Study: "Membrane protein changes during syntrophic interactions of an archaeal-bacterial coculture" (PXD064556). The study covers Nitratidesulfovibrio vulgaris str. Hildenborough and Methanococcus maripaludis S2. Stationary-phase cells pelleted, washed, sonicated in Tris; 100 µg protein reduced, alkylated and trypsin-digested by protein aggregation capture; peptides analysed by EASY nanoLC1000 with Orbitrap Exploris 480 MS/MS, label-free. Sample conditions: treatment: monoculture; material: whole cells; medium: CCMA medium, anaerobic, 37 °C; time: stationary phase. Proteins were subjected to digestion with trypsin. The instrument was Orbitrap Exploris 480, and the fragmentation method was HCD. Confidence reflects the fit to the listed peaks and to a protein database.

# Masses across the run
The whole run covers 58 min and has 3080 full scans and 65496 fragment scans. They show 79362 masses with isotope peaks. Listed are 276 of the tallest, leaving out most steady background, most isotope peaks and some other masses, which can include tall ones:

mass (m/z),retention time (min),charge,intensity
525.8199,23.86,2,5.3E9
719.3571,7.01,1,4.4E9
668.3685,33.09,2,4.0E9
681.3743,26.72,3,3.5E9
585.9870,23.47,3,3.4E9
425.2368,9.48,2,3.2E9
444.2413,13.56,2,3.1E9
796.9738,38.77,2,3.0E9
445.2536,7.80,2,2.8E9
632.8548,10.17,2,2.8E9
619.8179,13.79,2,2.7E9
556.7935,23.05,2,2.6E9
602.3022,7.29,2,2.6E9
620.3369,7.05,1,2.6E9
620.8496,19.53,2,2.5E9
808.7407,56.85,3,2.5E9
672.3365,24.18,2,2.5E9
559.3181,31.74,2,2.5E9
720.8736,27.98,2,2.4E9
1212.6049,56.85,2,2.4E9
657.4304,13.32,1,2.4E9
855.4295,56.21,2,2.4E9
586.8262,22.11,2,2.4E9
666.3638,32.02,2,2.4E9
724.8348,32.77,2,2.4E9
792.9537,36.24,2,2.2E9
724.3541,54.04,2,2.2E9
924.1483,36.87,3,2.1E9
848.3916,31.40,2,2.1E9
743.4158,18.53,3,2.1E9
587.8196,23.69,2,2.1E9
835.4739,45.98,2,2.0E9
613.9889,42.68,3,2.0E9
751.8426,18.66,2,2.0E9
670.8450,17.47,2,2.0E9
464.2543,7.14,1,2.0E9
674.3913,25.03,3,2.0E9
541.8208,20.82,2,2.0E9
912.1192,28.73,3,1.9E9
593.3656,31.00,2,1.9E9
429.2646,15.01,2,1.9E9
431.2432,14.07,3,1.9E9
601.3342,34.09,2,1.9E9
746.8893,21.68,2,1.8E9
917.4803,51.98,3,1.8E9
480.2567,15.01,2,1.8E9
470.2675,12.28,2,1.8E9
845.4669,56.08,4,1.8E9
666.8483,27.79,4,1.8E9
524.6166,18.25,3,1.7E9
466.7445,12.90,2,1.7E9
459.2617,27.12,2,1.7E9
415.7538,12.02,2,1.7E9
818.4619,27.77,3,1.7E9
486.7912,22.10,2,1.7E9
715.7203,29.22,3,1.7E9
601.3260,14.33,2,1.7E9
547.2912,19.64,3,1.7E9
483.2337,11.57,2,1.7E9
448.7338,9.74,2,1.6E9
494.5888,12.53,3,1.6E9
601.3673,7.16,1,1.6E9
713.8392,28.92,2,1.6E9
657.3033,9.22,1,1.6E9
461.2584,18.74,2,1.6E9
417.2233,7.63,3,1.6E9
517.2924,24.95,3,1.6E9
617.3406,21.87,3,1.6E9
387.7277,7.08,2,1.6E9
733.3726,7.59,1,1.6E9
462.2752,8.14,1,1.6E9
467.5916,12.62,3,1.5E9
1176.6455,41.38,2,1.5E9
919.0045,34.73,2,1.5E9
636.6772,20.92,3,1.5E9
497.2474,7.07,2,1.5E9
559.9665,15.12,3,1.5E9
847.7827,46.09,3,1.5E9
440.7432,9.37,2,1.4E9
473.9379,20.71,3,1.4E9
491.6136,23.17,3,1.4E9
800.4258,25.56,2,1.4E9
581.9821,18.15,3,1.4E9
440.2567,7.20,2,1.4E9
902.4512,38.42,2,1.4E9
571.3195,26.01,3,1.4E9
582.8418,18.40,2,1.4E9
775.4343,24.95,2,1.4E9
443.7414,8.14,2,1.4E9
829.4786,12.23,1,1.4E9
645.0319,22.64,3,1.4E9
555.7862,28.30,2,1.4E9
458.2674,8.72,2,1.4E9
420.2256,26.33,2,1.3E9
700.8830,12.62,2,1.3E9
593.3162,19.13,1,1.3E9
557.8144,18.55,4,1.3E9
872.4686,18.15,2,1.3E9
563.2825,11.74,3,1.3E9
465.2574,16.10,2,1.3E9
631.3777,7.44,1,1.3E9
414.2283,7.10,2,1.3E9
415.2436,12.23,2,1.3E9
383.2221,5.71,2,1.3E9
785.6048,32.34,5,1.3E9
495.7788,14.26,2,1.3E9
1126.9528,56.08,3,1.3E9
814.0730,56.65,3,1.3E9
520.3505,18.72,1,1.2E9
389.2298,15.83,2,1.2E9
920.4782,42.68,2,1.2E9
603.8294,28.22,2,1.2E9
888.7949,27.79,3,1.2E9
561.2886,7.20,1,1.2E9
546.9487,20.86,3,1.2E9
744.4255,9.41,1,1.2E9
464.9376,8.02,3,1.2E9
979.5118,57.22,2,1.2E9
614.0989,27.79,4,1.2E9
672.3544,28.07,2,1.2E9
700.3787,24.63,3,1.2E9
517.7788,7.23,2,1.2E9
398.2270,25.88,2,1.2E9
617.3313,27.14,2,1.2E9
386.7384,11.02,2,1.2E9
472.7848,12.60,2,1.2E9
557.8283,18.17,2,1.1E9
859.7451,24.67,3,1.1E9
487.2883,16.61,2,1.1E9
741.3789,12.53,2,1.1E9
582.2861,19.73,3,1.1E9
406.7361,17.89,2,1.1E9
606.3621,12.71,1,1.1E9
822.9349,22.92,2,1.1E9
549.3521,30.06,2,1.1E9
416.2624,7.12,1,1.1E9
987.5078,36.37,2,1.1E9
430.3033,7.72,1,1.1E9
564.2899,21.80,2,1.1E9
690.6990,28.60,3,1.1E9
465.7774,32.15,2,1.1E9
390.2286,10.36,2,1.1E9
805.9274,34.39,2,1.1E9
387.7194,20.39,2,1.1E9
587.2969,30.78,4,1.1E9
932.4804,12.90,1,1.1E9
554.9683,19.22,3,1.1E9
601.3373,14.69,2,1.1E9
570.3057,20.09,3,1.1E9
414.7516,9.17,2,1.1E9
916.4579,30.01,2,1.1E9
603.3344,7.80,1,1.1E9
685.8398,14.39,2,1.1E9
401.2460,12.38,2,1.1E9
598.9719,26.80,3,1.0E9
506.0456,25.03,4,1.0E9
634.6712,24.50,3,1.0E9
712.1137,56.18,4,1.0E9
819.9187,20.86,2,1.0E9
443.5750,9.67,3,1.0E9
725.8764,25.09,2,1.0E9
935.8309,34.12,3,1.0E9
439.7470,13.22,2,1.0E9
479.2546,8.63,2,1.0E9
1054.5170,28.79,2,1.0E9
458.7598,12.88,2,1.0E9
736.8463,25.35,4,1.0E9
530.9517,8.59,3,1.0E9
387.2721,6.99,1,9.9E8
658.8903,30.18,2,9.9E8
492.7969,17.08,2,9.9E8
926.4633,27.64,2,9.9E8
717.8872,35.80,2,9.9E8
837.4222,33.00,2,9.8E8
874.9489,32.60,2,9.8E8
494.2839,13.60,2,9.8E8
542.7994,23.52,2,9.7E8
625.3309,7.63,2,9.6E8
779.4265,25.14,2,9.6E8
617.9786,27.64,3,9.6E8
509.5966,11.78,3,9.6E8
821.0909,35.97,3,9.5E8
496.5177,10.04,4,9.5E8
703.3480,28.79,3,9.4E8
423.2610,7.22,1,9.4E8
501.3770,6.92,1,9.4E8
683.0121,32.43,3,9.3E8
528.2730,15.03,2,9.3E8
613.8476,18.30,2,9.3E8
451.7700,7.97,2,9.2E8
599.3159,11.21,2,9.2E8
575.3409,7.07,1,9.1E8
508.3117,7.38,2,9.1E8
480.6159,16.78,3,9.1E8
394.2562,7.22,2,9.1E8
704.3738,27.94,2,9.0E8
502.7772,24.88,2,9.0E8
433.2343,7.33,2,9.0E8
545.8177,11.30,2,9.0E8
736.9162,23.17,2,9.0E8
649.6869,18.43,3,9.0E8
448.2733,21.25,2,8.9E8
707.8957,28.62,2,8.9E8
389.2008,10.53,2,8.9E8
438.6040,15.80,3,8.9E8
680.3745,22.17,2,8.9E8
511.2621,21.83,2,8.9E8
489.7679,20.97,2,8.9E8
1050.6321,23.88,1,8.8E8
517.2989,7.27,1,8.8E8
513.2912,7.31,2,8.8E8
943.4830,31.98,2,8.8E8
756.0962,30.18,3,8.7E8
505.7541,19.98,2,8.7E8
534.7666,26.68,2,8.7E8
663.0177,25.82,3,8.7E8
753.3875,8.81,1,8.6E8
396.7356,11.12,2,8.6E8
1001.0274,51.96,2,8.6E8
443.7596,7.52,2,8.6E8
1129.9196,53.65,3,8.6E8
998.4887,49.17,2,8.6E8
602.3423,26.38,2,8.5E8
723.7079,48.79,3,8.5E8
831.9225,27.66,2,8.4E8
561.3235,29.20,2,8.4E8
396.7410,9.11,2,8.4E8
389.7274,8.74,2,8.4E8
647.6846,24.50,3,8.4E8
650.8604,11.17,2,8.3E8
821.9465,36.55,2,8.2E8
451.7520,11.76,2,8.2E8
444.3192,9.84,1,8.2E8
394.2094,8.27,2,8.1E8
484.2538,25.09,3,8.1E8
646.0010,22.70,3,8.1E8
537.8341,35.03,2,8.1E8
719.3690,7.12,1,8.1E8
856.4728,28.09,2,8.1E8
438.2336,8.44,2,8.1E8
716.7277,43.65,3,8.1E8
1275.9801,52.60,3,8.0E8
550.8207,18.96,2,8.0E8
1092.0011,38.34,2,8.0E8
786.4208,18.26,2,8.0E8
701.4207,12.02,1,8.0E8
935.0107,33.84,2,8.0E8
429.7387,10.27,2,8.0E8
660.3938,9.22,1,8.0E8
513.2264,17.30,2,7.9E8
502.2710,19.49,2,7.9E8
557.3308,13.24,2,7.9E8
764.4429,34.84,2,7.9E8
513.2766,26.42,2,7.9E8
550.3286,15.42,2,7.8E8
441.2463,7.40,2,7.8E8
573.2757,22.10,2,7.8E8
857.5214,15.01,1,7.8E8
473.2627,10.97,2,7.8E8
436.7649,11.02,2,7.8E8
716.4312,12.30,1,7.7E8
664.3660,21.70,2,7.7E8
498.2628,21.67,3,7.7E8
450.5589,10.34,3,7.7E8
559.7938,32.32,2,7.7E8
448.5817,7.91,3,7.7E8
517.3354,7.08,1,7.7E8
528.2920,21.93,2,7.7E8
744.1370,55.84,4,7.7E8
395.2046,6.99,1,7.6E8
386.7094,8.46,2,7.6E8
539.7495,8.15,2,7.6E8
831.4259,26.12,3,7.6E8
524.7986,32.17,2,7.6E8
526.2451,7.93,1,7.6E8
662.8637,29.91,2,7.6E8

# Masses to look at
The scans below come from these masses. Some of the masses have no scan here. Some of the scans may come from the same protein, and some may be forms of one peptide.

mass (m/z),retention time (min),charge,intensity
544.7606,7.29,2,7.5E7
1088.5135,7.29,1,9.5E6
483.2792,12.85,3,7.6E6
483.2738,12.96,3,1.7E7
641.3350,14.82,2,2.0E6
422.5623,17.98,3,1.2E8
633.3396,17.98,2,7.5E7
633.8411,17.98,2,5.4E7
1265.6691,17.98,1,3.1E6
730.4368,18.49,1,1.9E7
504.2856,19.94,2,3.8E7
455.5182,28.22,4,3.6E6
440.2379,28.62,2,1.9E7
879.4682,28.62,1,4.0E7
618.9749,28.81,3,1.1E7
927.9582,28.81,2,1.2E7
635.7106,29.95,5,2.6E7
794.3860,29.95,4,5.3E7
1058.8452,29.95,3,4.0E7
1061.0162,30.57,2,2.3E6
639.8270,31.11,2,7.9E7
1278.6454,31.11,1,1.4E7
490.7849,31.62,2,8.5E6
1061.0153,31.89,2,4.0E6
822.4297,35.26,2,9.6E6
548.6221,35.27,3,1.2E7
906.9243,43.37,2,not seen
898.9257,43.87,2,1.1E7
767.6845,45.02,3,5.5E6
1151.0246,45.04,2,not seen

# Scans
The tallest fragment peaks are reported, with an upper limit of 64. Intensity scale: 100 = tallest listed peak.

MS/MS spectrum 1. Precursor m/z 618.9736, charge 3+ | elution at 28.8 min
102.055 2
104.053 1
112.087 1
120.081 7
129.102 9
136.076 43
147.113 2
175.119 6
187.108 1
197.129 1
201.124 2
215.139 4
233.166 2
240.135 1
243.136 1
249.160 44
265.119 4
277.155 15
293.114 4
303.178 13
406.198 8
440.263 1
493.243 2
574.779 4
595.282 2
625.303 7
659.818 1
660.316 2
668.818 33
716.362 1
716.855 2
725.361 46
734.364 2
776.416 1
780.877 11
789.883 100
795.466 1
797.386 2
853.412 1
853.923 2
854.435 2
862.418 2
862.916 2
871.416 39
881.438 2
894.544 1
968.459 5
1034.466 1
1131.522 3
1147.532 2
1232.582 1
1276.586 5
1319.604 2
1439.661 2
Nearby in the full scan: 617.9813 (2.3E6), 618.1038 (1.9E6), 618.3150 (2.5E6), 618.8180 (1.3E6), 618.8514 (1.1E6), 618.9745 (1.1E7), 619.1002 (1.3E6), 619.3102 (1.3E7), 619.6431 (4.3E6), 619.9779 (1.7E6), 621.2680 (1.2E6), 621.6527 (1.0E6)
Marked peaks: 175.119 y1; 303.178 y2; 595.282 y4; 493.243 y7^2+; 574.779 y8^2+; 625.303 y9^2+; 668.818 y10^2+; 725.361 y11^2+; 789.883 y12^2+; 871.416 y13^2+; 277.155 b2; 406.198 b3; 734.364 y5-17; 968.459 y7-17; 1131.522 y8-17; 1232.582 y9-17; 1319.604 y10-17; 659.818 y10-18^2+; 716.362 y11-18^2+; 716.855 y11-17^2+; 780.877 y12-18^2+; 249.160 a2; 201.124 int(LS); 215.139 int(EL-28); 243.136 int(EL); 265.119 int(TY); 293.114 int(YE); 102.055 immonium E; 112.087 immonium R-17; 120.081 immonium F; 136.076 immonium Y; 660.316 y10-18^2+ M+1
Peptide matches:
#1 LYELSTYSFRYEQR (0.99)
From: Threonine--tRNA ligase (thrS, Q6M057)

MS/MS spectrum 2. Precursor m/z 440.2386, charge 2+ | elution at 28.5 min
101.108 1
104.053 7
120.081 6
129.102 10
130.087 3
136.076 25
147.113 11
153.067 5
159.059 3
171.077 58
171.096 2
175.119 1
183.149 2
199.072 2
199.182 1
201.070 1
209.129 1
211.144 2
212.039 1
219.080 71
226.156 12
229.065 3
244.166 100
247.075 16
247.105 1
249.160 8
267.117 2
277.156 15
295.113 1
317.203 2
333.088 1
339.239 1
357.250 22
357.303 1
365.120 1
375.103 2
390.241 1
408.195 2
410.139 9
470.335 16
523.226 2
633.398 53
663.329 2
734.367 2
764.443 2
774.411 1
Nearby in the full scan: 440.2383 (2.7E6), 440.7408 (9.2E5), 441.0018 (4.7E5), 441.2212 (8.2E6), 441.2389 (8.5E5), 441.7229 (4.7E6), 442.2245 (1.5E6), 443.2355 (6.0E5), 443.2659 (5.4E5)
Marked peaks: 147.113 y1; 244.166 y2; 357.250 y3; 470.335 y4; 633.398 y5; 317.203 y5^2+; 764.443 y6; 247.075 b2; 410.139 b3; 523.226 b4; 129.102 y1-18; 130.087 y1-17; 226.156 y2-18; 339.239 y3-18; 229.065 b2-18; 219.080 a2; 183.149 int(LP-28); 211.144 int(LP); 249.160 int(YL-28); 267.117 int(MY-28); 277.156 int(YL); 295.113 int(MY); 390.241 int(YLL); 408.195 int(MYL); 101.108 immonium K; 104.053 immonium M; 136.076 immonium Y
Peptide matches:
#1 DMYLLPK (0.99)
From: Threonine--tRNA ligase (thrS, Q6M057)

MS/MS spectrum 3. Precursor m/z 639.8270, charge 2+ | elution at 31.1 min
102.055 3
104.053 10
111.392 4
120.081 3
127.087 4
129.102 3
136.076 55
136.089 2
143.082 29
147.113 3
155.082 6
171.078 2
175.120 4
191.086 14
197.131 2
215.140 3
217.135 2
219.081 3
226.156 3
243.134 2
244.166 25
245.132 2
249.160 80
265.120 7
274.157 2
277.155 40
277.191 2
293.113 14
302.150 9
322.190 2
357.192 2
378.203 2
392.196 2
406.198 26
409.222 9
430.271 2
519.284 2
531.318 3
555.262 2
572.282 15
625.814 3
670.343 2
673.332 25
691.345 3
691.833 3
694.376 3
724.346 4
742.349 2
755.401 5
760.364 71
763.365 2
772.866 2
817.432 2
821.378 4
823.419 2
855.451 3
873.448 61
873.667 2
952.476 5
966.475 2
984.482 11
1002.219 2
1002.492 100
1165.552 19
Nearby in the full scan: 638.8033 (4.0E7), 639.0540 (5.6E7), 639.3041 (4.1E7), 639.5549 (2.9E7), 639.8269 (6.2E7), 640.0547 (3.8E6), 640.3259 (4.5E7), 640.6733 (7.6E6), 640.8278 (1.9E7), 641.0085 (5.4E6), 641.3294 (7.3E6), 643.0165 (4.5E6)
Compared with scan 1, the neutral mass is about 576.26 Da lighter. Recurring here: scan 1's b2, b3 and y1.
Marked peaks: 175.120 y1; 322.190 y2; 409.222 y3; 572.282 y4; 673.332 y5; 760.364 y6; 873.448 y7; 1002.492 y8; 1165.552 y9; 277.155 b2; 406.198 b3; 519.284 b4; 392.196 y3-17; 555.262 y4-17; 742.349 y6-18; 984.482 y8-18; 249.160 a2; 378.203 a3; 215.140 int(EL-28); 243.134 int(EL); 265.120 int(TY); 293.113 int(YE); 102.055 immonium E; 120.081 immonium F; 136.076 immonium Y
Peptide matches:
#1 LYELSTYSFR (0.99)
From: Threonine--tRNA ligase (thrS, Q6M057)

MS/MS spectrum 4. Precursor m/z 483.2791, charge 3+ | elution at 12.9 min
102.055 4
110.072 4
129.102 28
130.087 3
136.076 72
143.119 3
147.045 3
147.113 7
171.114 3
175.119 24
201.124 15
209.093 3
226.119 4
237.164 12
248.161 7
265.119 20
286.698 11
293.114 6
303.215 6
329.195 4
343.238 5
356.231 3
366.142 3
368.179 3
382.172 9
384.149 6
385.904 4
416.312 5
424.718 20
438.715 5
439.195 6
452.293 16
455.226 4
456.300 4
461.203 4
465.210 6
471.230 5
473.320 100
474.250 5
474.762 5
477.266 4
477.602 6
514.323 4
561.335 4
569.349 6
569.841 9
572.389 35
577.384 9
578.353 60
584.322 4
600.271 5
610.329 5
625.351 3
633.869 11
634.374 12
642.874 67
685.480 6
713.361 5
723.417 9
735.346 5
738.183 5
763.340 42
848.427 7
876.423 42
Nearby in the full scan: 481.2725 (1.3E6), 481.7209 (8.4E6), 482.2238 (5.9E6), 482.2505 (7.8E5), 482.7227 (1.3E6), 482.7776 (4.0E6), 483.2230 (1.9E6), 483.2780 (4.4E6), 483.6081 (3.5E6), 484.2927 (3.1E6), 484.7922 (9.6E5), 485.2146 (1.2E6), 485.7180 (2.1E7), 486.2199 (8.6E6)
Marked peaks: 175.119 y1; 303.215 y2; 473.320 y4; 237.164 y4^2+; 572.389 y5; 286.698 y5^2+; 685.480 y6; 343.238 y6^2+; 514.323 y9^2+; 578.353 y10^2+; 385.904 y10^3+; 642.874 y11^2+; 293.114 b2; 763.340 b6; 382.172 b6^2+; 876.423 b7; 438.715 b7^2+; 569.349 y10-18^2+; 569.841 y10-17^2+; 633.869 y11-18^2+; 265.119 a2; 735.346 a6; 848.427 a7; 477.266 prec-18^3+; 477.602 prec-17^3+; 143.119 int(GL-28); 171.114 int(GL); 471.230 int(EQRG); 102.055 immonium E; 136.076 immonium Y; 634.374 y11-18^2+ M+1
Peptide matches:
#1 YEQRGELVGLKR (0.90)
From: Threonine--tRNA ligase (thrS, Q6M057)

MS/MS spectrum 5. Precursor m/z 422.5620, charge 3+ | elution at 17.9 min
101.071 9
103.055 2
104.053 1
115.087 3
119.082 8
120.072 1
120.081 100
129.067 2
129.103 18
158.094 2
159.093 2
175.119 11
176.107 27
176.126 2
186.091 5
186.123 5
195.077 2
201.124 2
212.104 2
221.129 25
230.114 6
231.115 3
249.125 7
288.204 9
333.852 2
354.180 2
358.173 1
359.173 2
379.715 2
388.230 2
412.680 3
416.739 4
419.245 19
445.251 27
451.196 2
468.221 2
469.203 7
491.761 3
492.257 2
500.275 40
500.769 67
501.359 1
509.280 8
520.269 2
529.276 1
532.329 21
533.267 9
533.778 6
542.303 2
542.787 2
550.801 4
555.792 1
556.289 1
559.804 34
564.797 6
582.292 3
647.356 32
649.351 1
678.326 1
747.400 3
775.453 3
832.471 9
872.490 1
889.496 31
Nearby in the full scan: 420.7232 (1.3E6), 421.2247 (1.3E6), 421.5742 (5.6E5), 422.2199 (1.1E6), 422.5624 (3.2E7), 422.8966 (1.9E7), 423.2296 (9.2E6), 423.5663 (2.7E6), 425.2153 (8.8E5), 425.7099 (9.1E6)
Marked peaks: 175.119 y1; 288.204 y2; 419.245 y3; 532.329 y4; 647.356 y5; 775.453 y6; 388.230 y6^2+; 832.471 y7; 416.739 y7^2+; 889.496 y8; 445.251 y8^2+; 509.280 y9^2+; 559.804 y10^2+; 249.125 b2; 158.094 y1-17; 379.715 y6-17^2+; 500.275 y9-18^2+; 500.769 y9-17^2+; 550.801 y10-18^2+; 231.115 b2-18; 359.173 b3-18; 221.129 a2; 186.123 int(GK); 212.104 int(TQ-18); 230.114 int(TQ); 358.173 int(GGKD); 101.071 immonium Q; 104.053 immonium M; 120.081 immonium F
Peptide matches:
#1 FTQGGKDLMLR (0.99)
From: Threonine--tRNA ligase (thrS, Q6M057)

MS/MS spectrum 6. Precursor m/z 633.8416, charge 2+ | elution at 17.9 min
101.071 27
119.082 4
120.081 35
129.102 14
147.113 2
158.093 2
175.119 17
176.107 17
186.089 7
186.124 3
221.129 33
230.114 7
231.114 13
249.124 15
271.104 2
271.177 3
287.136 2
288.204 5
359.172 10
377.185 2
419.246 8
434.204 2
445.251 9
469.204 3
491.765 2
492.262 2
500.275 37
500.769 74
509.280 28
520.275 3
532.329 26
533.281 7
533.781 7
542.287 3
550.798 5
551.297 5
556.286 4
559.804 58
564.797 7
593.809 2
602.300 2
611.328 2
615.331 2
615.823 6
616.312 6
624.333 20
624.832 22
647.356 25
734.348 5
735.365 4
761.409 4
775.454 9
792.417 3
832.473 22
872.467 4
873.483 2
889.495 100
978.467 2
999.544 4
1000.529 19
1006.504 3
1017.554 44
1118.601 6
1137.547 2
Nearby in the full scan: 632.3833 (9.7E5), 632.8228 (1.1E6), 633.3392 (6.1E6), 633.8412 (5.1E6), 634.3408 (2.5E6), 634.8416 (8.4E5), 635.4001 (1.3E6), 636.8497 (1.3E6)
Marked peaks: 175.119 y1; 288.204 y2; 419.246 y3; 532.329 y4; 647.356 y5; 775.454 y6; 832.473 y7; 889.495 y8; 445.251 y8^2+; 1017.554 y9; 509.280 y9^2+; 1118.601 y10; 559.804 y10^2+; 249.124 b2; 377.185 b3; 434.204 b4; 734.348 b7; 978.467 b9; 158.093 y1-17; 271.177 y2-17; 872.467 y8-17; 999.544 y9-18; 1000.529 y9-17; 500.275 y9-18^2+; 500.769 y9-17^2+; 550.798 y10-18^2+; 231.114 b2-18; 359.172 b3-18; 602.300 b6-17; 221.129 a2; 624.333 prec-18^2+; 186.089 int(QG); 186.124 int(GK); 230.114 int(TQ); 287.136 int(TQG); 101.071 immonium Q; 120.081 immonium F; 551.297 y10-18^2+ M+1; 624.832 prec-18^2+ M+1
Peptide matches:
#1 FTQGGKDLMLR via the M+1 peak (0.99)
From: Threonine--tRNA ligase (thrS, Q6M057)

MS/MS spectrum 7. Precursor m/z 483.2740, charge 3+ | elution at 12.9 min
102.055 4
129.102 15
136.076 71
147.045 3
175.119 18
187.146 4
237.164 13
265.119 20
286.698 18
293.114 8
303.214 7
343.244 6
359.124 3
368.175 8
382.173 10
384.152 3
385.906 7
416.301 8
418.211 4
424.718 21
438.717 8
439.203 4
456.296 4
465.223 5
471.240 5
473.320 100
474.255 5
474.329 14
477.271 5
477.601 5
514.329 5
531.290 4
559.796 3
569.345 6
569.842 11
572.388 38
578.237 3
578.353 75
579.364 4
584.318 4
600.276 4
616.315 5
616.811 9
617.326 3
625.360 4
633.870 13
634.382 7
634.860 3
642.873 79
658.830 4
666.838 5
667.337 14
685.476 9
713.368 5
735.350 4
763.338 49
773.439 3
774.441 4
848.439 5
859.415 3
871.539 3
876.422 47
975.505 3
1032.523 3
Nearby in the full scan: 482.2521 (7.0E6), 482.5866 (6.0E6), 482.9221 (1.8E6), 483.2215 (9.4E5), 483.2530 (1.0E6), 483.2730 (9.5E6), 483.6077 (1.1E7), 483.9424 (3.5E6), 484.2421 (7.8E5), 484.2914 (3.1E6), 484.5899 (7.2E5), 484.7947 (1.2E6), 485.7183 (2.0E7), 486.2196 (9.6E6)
Same precursor as scan 4 and at about the same time. Recurring here: that scan's y4^2+, y5, y5^2+, y6, y6^2+, y10^2+, y10^3+ and y11^2+.
Marked peaks: 175.119 y1; 303.214 y2; 416.301 y3; 473.320 y4; 237.164 y4^2+; 572.388 y5; 286.698 y5^2+; 685.476 y6; 343.244 y6^2+; 871.539 y8; 578.353 y10^2+; 385.906 y10^3+; 642.873 y11^2+; 293.114 b2; 763.338 b6; 382.173 b6^2+; 876.422 b7; 438.717 b7^2+; 456.296 y4-17; 569.345 y10-18^2+; 569.842 y10-17^2+; 633.870 y11-18^2+; 265.119 a2; 477.271 prec-18^3+; 477.601 prec-17^3+; 102.055 immonium E; 136.076 immonium Y
Peptide matches:
#1 YEQRGELVGLKR (0.99)
From: Threonine--tRNA ligase (thrS, Q6M057)

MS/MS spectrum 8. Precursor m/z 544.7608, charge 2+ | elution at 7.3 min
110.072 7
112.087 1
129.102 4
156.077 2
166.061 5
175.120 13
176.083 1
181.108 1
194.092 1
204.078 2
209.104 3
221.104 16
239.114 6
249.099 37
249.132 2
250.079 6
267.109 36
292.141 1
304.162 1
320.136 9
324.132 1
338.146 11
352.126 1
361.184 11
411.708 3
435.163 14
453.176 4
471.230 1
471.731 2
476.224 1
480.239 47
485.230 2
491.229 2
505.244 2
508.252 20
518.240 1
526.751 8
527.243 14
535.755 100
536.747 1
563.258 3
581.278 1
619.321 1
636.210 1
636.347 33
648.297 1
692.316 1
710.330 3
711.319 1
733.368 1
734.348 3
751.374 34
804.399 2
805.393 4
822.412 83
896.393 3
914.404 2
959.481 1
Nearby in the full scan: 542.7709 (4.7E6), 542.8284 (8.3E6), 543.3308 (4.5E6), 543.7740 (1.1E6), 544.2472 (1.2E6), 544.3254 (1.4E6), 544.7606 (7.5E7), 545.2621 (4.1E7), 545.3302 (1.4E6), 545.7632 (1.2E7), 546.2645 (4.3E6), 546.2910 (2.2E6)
Marked peaks: 175.120 y1; 304.162 y2; 361.184 y3; 508.252 y4; 636.347 y5; 751.374 y6; 822.412 y7; 411.708 y7^2+; 480.239 y8^2+; 267.109 b2; 338.146 b3; 453.176 b4; 914.404 b8; 491.229 y4-17; 619.321 y5-17; 733.368 y6-18; 734.348 y6-17; 804.399 y7-18; 805.393 y7-17; 471.230 y8-18^2+; 471.731 y8-17^2+; 249.099 b2-18; 320.136 b3-18; 435.163 b4-18; 563.258 b5-18; 710.330 b6-18; 896.393 b8-18; 239.114 a2; 535.755 prec-18^2+; 181.108 int(HA-28); 209.104 int(HA); 324.132 int(HAD); 110.072 immonium H; 112.087 immonium R-17
Peptide matches:
#1 EHADKFGER (0.99)
From: Threonine--tRNA ligase (thrS, Q6M057)

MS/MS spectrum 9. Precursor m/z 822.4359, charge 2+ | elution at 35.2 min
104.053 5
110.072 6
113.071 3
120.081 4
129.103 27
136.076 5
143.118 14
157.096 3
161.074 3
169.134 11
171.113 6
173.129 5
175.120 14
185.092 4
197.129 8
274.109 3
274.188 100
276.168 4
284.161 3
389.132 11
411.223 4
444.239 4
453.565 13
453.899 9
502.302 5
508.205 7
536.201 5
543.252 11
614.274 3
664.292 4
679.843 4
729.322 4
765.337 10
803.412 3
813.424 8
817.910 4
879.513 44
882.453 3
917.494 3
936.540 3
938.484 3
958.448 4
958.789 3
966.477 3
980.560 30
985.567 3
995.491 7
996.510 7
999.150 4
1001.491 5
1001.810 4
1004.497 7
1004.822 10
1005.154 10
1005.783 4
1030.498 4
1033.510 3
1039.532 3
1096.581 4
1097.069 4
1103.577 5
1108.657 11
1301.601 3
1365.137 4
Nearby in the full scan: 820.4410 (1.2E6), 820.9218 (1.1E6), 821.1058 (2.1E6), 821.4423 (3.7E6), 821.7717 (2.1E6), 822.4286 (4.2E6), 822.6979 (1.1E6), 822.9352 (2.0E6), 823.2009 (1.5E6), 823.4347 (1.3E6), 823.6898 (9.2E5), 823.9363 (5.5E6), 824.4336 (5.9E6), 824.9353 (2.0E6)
Marked peaks: 175.120 y1; 879.513 y7; 980.560 y8; 1108.657 y9; 389.132 b4; 536.201 b5; 664.292 b6; 765.337 b7; 508.205 a5; 813.424 prec-18^2+; 120.081 immonium F; 136.076 immonium Y
Peptide matches:
#1 TGDDFKTPYAIIFR (0.90)
From: Threonine--tRNA ligase (thrS, Q6M057)

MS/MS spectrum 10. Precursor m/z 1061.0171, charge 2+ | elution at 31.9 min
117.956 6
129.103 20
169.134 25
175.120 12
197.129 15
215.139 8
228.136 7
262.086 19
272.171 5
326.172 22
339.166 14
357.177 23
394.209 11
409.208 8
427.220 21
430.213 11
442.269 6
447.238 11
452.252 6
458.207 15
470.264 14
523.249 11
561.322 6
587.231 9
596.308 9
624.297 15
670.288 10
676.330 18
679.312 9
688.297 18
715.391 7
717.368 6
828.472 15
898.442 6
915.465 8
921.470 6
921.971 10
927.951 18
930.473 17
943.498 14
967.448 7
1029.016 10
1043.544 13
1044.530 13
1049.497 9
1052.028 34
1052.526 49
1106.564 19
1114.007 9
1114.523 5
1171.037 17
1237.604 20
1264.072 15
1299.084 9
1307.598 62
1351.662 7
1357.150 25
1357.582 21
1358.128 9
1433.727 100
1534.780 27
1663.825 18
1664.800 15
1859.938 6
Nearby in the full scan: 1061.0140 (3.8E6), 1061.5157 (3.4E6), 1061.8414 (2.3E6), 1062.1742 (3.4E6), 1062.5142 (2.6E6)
Marked peaks: 175.120 y1; 715.391 y6; 828.472 y7; 943.498 y8; 1106.564 y9; 1237.604 y10; 1433.727 y12; 717.368 y12^2+; 1534.780 y13; 1663.825 y14; 1859.938 y16; 930.473 y16^2+; 262.086 b3; 458.207 b5; 688.297 b7; 921.470 y16-18^2+; 394.209 b5-64; 624.297 b7-64; 670.288 b7-18; 1114.523 b11-64; 430.213 a5; 1029.016 prec-64^2+; 326.172 int(PVE); 357.177 int(DLQ); 427.220 int(PVET); 921.971 y16-18^2+ M+1
Peptide matches:
#1 GGM[Oxidation]PVETPVMYDLQNNAIR (0.99)
From: Threonine--tRNA ligase (thrS, Q6M057)

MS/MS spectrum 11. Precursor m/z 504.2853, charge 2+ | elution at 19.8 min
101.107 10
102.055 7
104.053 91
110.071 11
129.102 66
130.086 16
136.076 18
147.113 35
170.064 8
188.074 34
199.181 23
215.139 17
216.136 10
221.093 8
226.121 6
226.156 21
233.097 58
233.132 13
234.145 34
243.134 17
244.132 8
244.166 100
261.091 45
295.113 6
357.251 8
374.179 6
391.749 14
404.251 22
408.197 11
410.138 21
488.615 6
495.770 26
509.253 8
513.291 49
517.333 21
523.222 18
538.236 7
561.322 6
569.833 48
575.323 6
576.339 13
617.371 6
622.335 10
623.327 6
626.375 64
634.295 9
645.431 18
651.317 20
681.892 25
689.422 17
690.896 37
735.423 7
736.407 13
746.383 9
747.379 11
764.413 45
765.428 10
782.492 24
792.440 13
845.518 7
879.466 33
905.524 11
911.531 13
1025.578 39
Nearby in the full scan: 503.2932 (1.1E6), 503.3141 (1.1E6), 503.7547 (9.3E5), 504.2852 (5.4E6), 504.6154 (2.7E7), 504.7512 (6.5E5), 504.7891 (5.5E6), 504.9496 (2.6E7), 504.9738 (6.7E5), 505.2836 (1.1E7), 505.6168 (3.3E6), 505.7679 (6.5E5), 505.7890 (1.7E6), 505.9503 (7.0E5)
Compared with scan 2, this peptide measures about 128.09 Da heavier. Shared peaks include that scan's y1, y2 and y3. Shifted by that mass: that scan's b3 to 538.236 (b4 here), b4 to 651.317 (b5 here).
Marked peaks: 147.113 y1; 244.166 y2; 357.251 y3; 879.466 y7; 244.132 b2; 538.236 b4; 651.317 b5; 764.413 b6; 129.102 y1-18; 130.086 y1-17; 226.156 y2-18; 226.121 b2-18; 634.295 b5-17; 746.383 b6-18; 747.379 b6-17; 101.107 a1; 216.136 a2; 623.327 a5; 736.407 a6; 495.770 prec-17^2+; 408.197 int(MYL); 410.138 int(DMY); 523.222 int(DMYL); 104.053 immonium M; 136.076 immonium Y
Peptide matches:
#1 KDMYLLPK (0.99)
From: Threonine--tRNA ligase (thrS, Q6M057)
Probable co-eluting peptide: MELINEHKIGISK (3+), giving 234.145 y2; 261.091 b2; 404.251 y4; 517.333 y5; 645.431 y6; 782.492 y7; 911.531 y8; 1025.578 y9

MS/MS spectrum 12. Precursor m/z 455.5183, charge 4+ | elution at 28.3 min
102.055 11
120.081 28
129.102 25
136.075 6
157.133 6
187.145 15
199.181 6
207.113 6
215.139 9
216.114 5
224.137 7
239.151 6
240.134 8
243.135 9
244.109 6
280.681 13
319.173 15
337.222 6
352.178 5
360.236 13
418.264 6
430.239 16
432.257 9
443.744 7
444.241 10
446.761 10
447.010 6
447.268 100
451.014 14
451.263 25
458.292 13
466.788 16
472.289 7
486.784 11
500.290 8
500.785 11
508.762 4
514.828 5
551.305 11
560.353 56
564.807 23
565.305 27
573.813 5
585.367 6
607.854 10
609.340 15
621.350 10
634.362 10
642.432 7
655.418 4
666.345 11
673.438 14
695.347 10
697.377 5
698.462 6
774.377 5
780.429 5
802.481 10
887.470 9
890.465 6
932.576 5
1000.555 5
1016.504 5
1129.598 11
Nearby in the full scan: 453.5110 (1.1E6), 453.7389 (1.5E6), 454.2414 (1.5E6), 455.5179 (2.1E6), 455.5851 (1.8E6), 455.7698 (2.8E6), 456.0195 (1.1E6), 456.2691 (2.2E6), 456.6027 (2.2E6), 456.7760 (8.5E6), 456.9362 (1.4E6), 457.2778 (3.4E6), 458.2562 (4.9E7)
Marked peaks: 360.236 y3; 447.268 y4; 224.137 y4^2+; 560.353 y5; 280.681 y5^2+; 673.438 y6; 337.222 y6^2+; 802.481 y7; 514.828 y9^2+; 573.813 b10^2+; 129.102 y1-18; 430.239 y4-17; 239.151 b2-18; 240.134 b2-17; 120.081 b2-18^2+; 352.178 b6-17^2+; 774.377 b7-17; 887.470 b8-17; 443.744 b8-18^2+; 1000.555 b9-17; 500.290 b9-18^2+; 1129.598 b10-17; 564.807 b10-18^2+; 565.305 b10-17^2+; 621.350 b11-18^2+; 451.014 prec-18^4+; 451.263 prec-17^4+; 215.139 int(LE-28); 243.135 int(LE); 102.055 immonium E; 136.075 immonium Y
Peptide matches:
#1 QKYGKDAILEILSGRK (0.99)
From: Threonine--tRNA ligase (thrS, Q6M057)

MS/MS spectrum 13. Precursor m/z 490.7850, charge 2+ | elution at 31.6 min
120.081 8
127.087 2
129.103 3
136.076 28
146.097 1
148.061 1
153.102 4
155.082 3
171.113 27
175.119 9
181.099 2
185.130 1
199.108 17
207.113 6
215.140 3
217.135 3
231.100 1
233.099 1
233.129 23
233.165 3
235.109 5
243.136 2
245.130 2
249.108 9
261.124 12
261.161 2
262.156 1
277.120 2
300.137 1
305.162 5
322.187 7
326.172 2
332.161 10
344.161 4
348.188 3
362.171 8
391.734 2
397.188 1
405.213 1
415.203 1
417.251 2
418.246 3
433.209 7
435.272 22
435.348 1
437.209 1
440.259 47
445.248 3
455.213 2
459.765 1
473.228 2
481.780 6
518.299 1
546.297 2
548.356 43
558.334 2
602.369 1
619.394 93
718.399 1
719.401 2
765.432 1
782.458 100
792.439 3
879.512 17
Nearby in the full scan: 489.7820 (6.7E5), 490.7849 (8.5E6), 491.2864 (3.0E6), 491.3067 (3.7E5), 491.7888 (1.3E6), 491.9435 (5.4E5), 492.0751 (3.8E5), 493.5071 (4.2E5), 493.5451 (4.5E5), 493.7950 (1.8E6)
Marked peaks: 175.119 y1; 322.187 y2; 435.272 y3; 548.356 y4; 619.394 y5; 782.458 y6; 391.734 y6^2+; 879.512 y7; 440.259 y7^2+; 199.108 b2; 362.171 b3; 433.209 b4; 546.297 b5; 305.162 y2-17; 418.246 y3-17; 602.369 y5-17; 765.432 y6-17; 181.099 b2-18; 344.161 b3-18; 415.203 b4-18; 171.113 a2; 405.213 a4; 518.299 a5; 481.780 prec-18^2+; 185.130 int(AI); 207.113 int(YA-28); 233.129 int(PY-28); 233.165 int(IF-28); 235.109 int(YA); 261.124 int(PY); 261.161 int(IF); 332.161 int(PYA); 445.248 int(PYAI); 120.081 immonium F; 136.076 immonium Y
Peptide matches:
#1 TPYAIIFR (0.99)
From: Threonine--tRNA ligase (thrS, Q6M057)

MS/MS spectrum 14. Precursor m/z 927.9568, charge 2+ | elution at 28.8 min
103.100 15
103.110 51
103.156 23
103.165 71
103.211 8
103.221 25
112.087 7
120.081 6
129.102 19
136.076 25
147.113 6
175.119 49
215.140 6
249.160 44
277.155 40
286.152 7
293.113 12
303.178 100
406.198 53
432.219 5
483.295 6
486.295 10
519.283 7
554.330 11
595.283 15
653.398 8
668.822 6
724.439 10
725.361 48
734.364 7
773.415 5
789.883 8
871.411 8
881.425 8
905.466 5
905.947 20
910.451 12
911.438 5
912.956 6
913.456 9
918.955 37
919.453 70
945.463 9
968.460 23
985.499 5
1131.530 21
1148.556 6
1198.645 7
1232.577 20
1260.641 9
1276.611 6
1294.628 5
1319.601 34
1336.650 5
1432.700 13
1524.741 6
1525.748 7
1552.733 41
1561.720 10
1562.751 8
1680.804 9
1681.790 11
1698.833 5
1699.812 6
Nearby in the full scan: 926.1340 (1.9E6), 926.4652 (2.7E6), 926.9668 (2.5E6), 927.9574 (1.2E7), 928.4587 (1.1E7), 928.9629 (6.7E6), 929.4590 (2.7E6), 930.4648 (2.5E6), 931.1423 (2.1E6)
The same neutral mass as scan 1, at another charge and at about the same time. Shared peaks include that scan's b3, y1, y2, y4, y10^2+, y11^2+, y12^2+ and y13^2+.
Marked peaks: 175.119 y1; 303.178 y2; 432.219 y3; 595.283 y4; 985.499 y7; 1148.556 y8; 1336.650 y10; 668.822 y10^2+; 725.361 y11^2+; 789.883 y12^2+; 871.411 y13^2+; 277.155 b2; 406.198 b3; 519.283 b4; 1260.641 b10; 1552.733 b12; 1680.804 b13; 286.152 y2-17; 734.364 y5-17; 881.425 y6-17; 968.460 y7-17; 1131.530 y8-17; 1232.577 y9-17; 1319.601 y10-17; 1432.700 y11-17; 1561.720 y12-17; 249.160 a2; 1524.741 a12; 918.955 prec-18^2+; 919.453 prec-17^2+; 293.113 int(YE); 112.087 immonium R-17; 120.081 immonium F; 136.076 immonium Y; 1525.748 a12 M+1
Peptide matches:
#1 LYELSTYSFRYEQR (0.99)
From: Threonine--tRNA ligase (thrS, Q6M057)

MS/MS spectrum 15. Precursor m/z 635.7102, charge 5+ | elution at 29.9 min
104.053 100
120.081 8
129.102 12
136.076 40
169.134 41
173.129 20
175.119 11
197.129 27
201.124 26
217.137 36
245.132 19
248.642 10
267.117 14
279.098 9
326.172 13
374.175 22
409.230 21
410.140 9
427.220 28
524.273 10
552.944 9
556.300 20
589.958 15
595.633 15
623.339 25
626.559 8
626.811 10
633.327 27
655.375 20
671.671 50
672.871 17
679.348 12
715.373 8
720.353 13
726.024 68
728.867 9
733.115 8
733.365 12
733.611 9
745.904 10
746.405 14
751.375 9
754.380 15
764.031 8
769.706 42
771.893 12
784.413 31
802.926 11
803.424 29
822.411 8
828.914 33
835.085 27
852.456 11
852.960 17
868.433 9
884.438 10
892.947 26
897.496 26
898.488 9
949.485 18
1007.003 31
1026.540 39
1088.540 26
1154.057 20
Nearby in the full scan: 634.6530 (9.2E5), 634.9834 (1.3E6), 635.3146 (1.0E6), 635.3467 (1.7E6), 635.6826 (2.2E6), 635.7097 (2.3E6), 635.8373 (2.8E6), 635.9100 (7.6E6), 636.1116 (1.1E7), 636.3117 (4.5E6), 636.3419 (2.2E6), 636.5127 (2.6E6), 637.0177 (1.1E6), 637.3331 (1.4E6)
Relative to scan 8, this peptide measures about 2086.01 Da heavier. Shared peaks include scan 8's y1, y6 and y7.
Marked peaks: 175.119 y1; 751.375 y6; 822.411 y7; 679.348 y11^2+; 771.893 y13^2+; 828.914 y14^2+; 552.944 y14^3+; 892.947 y15^2+; 595.633 y15^3+; 949.485 y16^2+; 633.327 y16^3+; 1007.003 y17^2+; 671.671 y17^3+; 1088.540 y18^2+; 726.024 y18^3+; 1154.057 y19^2+; 769.706 y19^3+; 835.085 y21^3+; 868.433 b9; 733.365 y6-18; 884.438 y15-17^2+; 169.134 int(PV-28); 197.129 int(PV); 279.098 int(YD); 326.172 int(PVE); 410.140 int(MYD); 427.220 int(PVET); 524.273 int(PVETP); 623.339 int(PVETPV); 104.053 immonium M; 120.081 immonium F; 136.076 immonium Y
Peptide matches:
#1 GGMPVETPVMYDLQNNAIREHADKFGER (0.90)
From: Threonine--tRNA ligase (thrS, Q6M057)
Probable co-eluting peptide: MIELEVFPHR (2+), giving 245.132 b2; 374.175 b3; 409.230 y3; 556.300 y4; 715.373 b6; 784.413 y6; 897.496 y7; 1026.540 y8

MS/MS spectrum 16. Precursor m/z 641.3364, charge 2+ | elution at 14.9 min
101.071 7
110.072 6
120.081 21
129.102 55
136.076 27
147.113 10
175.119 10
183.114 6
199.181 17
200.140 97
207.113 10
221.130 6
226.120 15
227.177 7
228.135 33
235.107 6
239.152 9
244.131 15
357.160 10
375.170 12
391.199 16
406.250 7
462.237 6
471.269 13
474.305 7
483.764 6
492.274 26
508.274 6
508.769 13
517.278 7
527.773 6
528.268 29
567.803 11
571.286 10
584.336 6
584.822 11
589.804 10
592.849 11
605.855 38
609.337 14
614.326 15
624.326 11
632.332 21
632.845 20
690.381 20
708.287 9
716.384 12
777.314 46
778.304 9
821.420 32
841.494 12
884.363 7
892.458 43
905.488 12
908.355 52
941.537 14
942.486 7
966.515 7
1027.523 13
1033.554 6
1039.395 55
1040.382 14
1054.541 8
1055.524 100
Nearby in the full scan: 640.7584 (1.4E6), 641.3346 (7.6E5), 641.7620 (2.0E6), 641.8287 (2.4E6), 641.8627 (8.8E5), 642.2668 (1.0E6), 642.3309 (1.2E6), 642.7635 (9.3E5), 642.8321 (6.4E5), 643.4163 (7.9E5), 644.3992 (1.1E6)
Compared with scan 5, the neutral mass is about 15.99 Da heavier. The peaks in common include scan 5's y1. Shifted by that mass, divided by the ion's charge: that scan's y8 to 905.488, y9^2+ to 517.278, y10^2+ to 567.803.
Marked peaks: 175.119 y1; 905.488 y8; 1033.554 y9; 517.278 y9^2+; 567.803 y10^2+; 841.494 y8-64; 508.274 y9-18^2+; 508.769 y9-17^2+; 221.130 a2; 609.337 prec-64^2+; 632.332 prec-18^2+; 101.071 immonium Q; 120.081 immonium F
Peptide matches:
#1 FTQGGKDLM[Oxidation]LR (0.90)
From: Threonine--tRNA ligase (thrS, Q6M057)

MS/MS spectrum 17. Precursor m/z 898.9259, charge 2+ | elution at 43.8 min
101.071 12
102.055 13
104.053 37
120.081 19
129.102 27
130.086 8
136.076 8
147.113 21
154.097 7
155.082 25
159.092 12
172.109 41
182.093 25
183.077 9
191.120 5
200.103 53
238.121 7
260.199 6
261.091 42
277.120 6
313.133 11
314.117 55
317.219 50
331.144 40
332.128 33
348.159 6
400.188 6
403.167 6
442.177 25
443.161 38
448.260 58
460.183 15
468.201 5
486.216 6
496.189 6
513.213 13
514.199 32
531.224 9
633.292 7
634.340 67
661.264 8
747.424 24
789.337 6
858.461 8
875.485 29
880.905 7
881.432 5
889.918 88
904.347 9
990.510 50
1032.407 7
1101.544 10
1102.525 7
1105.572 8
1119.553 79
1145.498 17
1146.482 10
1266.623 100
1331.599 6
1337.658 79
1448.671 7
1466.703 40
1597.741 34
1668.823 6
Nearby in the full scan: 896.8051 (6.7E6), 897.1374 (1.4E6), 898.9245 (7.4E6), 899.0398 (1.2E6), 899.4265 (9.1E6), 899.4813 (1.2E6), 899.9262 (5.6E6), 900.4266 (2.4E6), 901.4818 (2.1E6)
Marked peaks: 147.113 y1; 260.199 y2; 317.219 y3; 448.260 y4; 634.340 y5; 747.424 y6; 875.485 y7; 990.510 y8; 1119.553 y9; 1266.623 y10; 1337.658 y11; 1466.703 y12; 1597.741 y13; 200.103 b2; 331.144 b3; 460.183 b4; 531.224 b5; 129.102 y1-18; 130.086 y1-17; 858.461 y7-17; 1101.544 y9-18; 1102.525 y9-17; 182.093 b2-18; 183.077 b2-17; 313.133 b3-18; 314.117 b3-17; 442.177 b4-18; 443.161 b4-17; 513.213 b5-18; 514.199 b5-17; 661.264 b6-17; 904.347 b8-18; 1032.407 b9-18; 1145.498 b10-18; 1146.482 b10-17; 101.071 a1; 172.109 a2; 889.918 prec-18^2+; 261.091 int(ME); 277.120 int(FE); 332.128 int(AME); 348.159 int(EAF); 403.167 int(AMEA); 102.055 immonium E; 104.053 immonium M; 120.081 immonium F; 159.092 immonium W
Peptide matches:
#1 QAMEAFEDQLWMGLK (0.99)
From: Threonine--tRNA ligase (thrS, Q6M057)

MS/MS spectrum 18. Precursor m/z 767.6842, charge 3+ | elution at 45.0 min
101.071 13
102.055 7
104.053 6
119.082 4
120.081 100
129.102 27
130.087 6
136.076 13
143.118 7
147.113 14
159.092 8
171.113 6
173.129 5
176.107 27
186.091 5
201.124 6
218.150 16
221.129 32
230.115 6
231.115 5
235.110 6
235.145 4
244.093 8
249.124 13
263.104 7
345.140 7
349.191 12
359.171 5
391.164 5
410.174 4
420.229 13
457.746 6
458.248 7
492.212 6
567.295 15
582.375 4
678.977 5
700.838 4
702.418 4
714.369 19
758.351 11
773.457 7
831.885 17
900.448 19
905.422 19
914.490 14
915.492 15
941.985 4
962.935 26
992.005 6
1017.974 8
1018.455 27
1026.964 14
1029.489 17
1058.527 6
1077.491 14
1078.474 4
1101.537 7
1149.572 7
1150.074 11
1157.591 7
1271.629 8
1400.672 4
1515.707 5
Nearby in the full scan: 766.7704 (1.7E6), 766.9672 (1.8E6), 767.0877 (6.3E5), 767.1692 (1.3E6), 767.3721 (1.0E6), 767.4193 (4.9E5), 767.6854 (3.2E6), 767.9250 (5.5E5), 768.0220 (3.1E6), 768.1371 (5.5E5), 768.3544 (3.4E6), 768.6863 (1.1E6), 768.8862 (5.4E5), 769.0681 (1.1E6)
Marked peaks: 147.113 y1; 218.150 y2; 349.191 y3; 420.229 y4; 567.295 y5; 714.369 y6; 900.448 y7; 1029.489 y8; 1157.591 y9; 1271.629 y10; 1400.672 y11; 700.838 y11^2+; 1515.707 y12; 758.351 y12^2+; 831.885 y13^2+; 905.422 y14^2+; 962.935 y15^2+; 1026.964 y16^2+; 1077.491 y17^2+; 249.124 b2; 492.212 b4; 129.102 y1-18; 130.087 y1-17; 201.124 y2-17; 1018.455 y16-17^2+; 231.115 b2-18; 359.171 b3-18; 221.129 a2; 230.115 int(TQ); 235.110 int(DF-28); 244.093 int(QD); 263.104 int(DF); 345.140 int(TQD); 391.164 int(QDF); 410.174 int(DFF); 101.071 immonium Q; 102.055 immonium E; 104.053 immonium M; 120.081 immonium F; 159.092 immonium W
Peptide matches:
#1 FTQDFFDENKEWFFAMAK (0.99)
From: Threonine--tRNA ligase (thrS, Q6M057)

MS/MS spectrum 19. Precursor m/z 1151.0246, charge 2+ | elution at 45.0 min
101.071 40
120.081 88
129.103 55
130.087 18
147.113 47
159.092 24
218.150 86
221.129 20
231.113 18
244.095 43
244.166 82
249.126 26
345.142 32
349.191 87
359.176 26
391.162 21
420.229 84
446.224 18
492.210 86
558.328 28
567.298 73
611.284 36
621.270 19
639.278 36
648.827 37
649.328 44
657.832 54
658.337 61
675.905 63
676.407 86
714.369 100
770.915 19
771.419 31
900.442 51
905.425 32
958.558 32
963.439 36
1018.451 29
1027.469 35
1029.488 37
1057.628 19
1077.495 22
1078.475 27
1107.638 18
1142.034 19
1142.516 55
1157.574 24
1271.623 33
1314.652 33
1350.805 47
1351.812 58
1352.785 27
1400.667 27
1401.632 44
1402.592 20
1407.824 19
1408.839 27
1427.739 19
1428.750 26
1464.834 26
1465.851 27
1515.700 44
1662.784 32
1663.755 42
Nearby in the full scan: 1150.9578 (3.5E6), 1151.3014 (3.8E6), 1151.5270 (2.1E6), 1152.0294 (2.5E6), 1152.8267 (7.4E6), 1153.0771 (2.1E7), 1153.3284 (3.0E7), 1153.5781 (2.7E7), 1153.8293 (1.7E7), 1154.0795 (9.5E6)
The same neutral mass as scan 18, at another charge and at about the same time. The peaks in common include scan 18's y7, y8, y9, y10, y11, y12, y14^2+ and y17^2+.
Marked peaks: 147.113 y1; 218.150 y2; 349.191 y3; 420.229 y4; 567.298 y5; 714.369 y6; 900.442 y7; 1029.488 y8; 1157.574 y9; 1271.623 y10; 1400.667 y11; 1515.700 y12; 1662.784 y13; 905.425 y14^2+; 1077.495 y17^2+; 249.126 b2; 492.210 b4; 639.278 b5; 129.103 y1-18; 130.087 y1-17; 1018.451 y16-17^2+; 231.113 b2-18; 359.176 b3-18; 621.270 b5-18; 221.129 a2; 611.284 a5; 1142.516 prec-17^2+; 244.095 int(QD); 345.142 int(TQD); 391.162 int(QDF); 101.071 immonium Q; 120.081 immonium F; 159.092 immonium W
Peptide matches:
#1 FTQDFFDENKEWFFAMAK (0.99)
From: Threonine--tRNA ligase (thrS, Q6M057)
Probable co-eluting peptide: TSGLSPEKLNDTAILIGSSTGGPPVVSSIISNIPK (3+), giving 244.166 y2; 446.224 b5; 558.328 y5; 958.558 y9; 1057.628 y10; 1314.652 b13; 1350.805 y13; 1407.824 y14; 1427.739 b14

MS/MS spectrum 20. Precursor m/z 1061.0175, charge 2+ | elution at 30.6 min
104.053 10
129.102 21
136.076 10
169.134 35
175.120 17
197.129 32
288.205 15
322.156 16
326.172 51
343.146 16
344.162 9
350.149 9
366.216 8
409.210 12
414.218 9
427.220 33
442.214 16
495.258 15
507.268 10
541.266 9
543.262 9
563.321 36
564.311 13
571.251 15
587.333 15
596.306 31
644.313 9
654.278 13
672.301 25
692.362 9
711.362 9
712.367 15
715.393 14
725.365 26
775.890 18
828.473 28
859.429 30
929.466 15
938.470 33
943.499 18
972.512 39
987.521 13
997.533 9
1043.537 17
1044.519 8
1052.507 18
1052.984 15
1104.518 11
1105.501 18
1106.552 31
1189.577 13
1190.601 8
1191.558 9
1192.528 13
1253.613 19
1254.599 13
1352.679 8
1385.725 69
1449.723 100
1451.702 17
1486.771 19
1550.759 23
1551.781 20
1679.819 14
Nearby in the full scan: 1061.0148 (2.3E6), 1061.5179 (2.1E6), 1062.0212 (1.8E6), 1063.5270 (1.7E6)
Same precursor as scan 10. A modification may sit on another residue here, which would move the fragments between the two sites. Shared peaks include scan 10's y1, y6, y7, y8 and y9.
Marked peaks: 175.120 y1; 288.205 y2; 587.333 y5; 715.393 y6; 828.473 y7; 943.499 y8; 1106.552 y9; 1253.613 y10; 1352.679 y11; 1449.723 y12; 725.365 y12^2+; 1550.759 y13; 775.890 y13^2+; 1679.819 y14; 938.470 y16^2+; 343.146 b4; 442.214 b5; 571.251 b6; 672.301 b7; 1385.725 y12-64; 1486.771 y13-64; 929.466 y16-18^2+; 414.218 a5; 543.262 a6; 644.313 a7; 1052.507 prec-17^2+; 169.134 int(PV-28); 197.129 int(PV); 326.172 int(PVE); 427.220 int(PVET); 104.053 immonium M; 136.076 immonium Y
Peptide matches:
#1 GGMPVETPVM[Oxidation]YDLQNNAIR (0.99)
From: Threonine--tRNA ligase (thrS, Q6M057)

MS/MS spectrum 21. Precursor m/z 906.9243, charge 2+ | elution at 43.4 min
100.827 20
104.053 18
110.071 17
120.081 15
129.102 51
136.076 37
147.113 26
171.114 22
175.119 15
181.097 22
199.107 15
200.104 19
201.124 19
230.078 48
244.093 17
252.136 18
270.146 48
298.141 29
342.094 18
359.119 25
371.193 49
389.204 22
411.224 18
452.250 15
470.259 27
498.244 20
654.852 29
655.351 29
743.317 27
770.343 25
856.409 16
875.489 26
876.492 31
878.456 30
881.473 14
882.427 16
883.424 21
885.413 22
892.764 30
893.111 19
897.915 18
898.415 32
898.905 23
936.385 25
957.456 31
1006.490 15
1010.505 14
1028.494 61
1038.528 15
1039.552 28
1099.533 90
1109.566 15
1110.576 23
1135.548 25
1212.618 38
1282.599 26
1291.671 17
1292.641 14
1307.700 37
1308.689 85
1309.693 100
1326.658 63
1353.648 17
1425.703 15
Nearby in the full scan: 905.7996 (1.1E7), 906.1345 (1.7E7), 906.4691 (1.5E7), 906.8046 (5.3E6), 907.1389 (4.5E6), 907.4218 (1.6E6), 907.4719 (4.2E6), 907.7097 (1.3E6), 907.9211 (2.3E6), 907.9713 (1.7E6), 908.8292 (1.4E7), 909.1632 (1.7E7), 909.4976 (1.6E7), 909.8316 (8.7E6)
Compared with scan 17, the neutral mass is about 16.00 Da heavier. The peaks in common include scan 17's b2 and y1. Moved by the same mass: scan 17's y8 to 1006.490, y9 to 1135.548, y10 to 1282.599, y11 to 1353.648.
Marked peaks: 147.113 y1; 1006.490 y8; 1135.548 y9; 1282.599 y10; 1353.648 y11; 200.104 b2; 129.102 y1-18; 897.915 prec-18^2+; 898.415 prec-17^2+; 104.053 immonium M; 120.081 immonium F
Peptide matches:
#1 QAMEAFEDQLWM[Oxidation]GLK (0.90)
From: Threonine--tRNA ligase (thrS, Q6M057)
Probable co-eluting peptide: STVTVNLAATLNMMGYK (2+), giving 389.204 b4; 743.317 y6; 856.409 y7; 957.456 y8; 1028.494 y9; 1099.533 y10; 1212.618 y11; 1326.658 y12

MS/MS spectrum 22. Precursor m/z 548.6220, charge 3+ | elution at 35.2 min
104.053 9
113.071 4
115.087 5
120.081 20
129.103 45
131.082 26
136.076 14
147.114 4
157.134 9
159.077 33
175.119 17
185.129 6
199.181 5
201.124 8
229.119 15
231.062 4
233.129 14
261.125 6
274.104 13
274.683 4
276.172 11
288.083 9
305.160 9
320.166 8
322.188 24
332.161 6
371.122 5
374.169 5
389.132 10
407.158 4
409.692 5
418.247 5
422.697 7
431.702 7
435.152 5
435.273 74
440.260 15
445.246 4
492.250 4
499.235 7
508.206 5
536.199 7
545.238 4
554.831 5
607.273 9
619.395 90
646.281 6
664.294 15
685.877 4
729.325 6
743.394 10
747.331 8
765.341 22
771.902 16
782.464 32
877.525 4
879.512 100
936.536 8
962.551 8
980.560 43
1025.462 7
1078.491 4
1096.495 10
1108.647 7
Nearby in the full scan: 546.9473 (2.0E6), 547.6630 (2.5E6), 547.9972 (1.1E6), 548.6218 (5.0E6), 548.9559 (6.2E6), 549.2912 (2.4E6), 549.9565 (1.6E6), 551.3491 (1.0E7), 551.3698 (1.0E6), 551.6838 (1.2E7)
The same neutral mass as scan 9, in a different charge state and at about the same time. Recurring here: that scan's b4, b5, b6, b7, y1, y7, y8 and y9.
Marked peaks: 175.119 y1; 322.188 y2; 435.273 y3; 274.683 y4^2+; 619.395 y5; 782.464 y6; 879.512 y7; 440.260 y7^2+; 980.560 y8; 1108.647 y9; 554.831 y9^2+; 685.877 y11^2+; 743.394 y12^2+; 771.902 y13^2+; 159.077 b2; 274.104 b3; 389.132 b4; 536.199 b5; 664.294 b6; 765.341 b7; 431.702 b8^2+; 1025.462 b9; 1096.495 b10; 305.160 y2-17; 418.247 y3-17; 962.551 y8-18; 371.122 b4-18; 646.281 b6-18; 747.331 b7-18; 374.169 b7-18^2+; 422.697 b8-18^2+; 1078.491 b10-18; 131.082 a2; 508.206 a5; 157.134 int(AI-28); 185.129 int(AI); 231.062 int(DD); 233.129 int(PY-28); 261.125 int(PY); 276.172 int(FK); 288.083 int(GDD); 332.161 int(PYA); 435.152 int(GDDF); 445.246 int(PYAI); 492.250 int(DFKT); 120.081 immonium F; 136.076 immonium Y
Peptide matches:
#1 TGDDFKTPYAIIFR (0.99)
From: Threonine--tRNA ligase (thrS, Q6M057)

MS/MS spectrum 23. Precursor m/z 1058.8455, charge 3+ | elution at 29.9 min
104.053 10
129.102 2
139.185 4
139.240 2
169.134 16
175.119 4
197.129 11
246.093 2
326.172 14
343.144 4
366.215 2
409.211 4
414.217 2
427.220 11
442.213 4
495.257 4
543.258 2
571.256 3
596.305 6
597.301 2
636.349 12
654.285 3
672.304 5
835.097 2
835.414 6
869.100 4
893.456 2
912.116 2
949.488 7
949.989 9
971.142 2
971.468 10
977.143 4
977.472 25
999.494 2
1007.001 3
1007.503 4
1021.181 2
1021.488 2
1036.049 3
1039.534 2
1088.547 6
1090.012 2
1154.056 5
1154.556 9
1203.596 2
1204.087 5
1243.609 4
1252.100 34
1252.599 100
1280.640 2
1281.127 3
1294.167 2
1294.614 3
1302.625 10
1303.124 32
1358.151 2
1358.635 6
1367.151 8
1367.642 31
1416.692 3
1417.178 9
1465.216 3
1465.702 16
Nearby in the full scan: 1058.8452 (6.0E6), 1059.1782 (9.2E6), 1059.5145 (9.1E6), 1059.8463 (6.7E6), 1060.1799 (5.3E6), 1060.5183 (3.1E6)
The same neutral mass as scan 15, in a different charge state and at about the same time. Recurring here: that scan's y1, y16^2+, y17^2+, y18^2+ and y19^2+.
Marked peaks: 175.119 y1; 636.349 y5; 949.488 y16^2+; 1007.001 y17^2+; 1088.547 y18^2+; 1154.056 y19^2+; 1203.596 y20^2+; 1252.100 y21^2+; 1302.625 y22^2+; 1367.151 y23^2+; 1416.692 y24^2+; 1465.216 y25^2+; 977.143 y25^3+; 246.093 b3; 343.144 b4; 442.213 b5; 571.256 b6; 672.304 b7; 1243.609 y21-17^2+; 1358.151 y23-18^2+; 1358.635 y23-17^2+; 654.285 b7-18; 414.217 a5; 543.258 a6; 326.172 int(PVE); 427.220 int(PVET); 104.053 immonium M; 949.989 y16^2+ M+1; 1007.503 y17^2+ M+1; 1154.556 y19^2+ M+1; 1204.087 y20^2+ M+1
Peptide matches:
#1 GGMPVETPVMYDLQNNAIREHADKFGER (0.90)
From: Threonine--tRNA ligase (thrS, Q6M057)

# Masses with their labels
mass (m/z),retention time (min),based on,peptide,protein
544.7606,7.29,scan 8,EHADKFGER,thrS
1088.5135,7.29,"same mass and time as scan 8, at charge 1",EHADKFGER,thrS
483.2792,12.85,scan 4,YEQRGELVGLKR,thrS
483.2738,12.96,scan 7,YEQRGELVGLKR,thrS
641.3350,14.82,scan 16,FTQGGKDLM[Oxidation]LR,thrS
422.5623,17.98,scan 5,FTQGGKDLMLR,thrS
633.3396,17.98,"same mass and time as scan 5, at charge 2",FTQGGKDLMLR,thrS
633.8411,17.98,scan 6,FTQGGKDLMLR via the M+1 peak,thrS
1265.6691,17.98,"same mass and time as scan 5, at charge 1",FTQGGKDLMLR,thrS
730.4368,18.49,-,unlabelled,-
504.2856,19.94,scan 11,KDMYLLPK,thrS
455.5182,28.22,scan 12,QKYGKDAILEILSGRK,thrS
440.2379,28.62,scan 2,DMYLLPK,thrS
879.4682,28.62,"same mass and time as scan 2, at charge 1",DMYLLPK,thrS
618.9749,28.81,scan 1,LYELSTYSFRYEQR,thrS
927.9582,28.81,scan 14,LYELSTYSFRYEQR,thrS
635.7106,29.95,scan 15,GGMPVETPVMYDLQNNAIREHADKFGER,thrS
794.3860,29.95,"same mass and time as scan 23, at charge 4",GGMPVETPVMYDLQNNAIREHADKFGER,thrS
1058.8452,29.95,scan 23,GGMPVETPVMYDLQNNAIREHADKFGER,thrS
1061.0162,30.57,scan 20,GGMPVETPVM[Oxidation]YDLQNNAIR,thrS
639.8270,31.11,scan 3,LYELSTYSFR,thrS
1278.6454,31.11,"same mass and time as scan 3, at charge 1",LYELSTYSFR,thrS
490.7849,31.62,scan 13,TPYAIIFR,thrS
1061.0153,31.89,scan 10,GGM[Oxidation]PVETPVMYDLQNNAIR,thrS
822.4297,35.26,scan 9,TGDDFKTPYAIIFR,thrS
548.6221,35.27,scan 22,TGDDFKTPYAIIFR,thrS
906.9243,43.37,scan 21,QAMEAFEDQLWM[Oxidation]GLK,thrS
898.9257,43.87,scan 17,QAMEAFEDQLWMGLK,thrS
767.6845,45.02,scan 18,FTQDFFDENKEWFFAMAK,thrS
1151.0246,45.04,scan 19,FTQDFFDENKEWFFAMAK,thrS

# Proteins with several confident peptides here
- Scans 1, 2, 3, 4, 5, 6, 7, 8, 9, 10, 11, 12, 13, 14, 15, 16, 17, 18, 19, 20, 21, 22 and 23: 14 peptides of Threonine--tRNA ligase (thrS, Q6M057). These scans cover residues 246-273, 277-287, 299-306, 312-333, 351-397 and 401-416 of its 622 residues.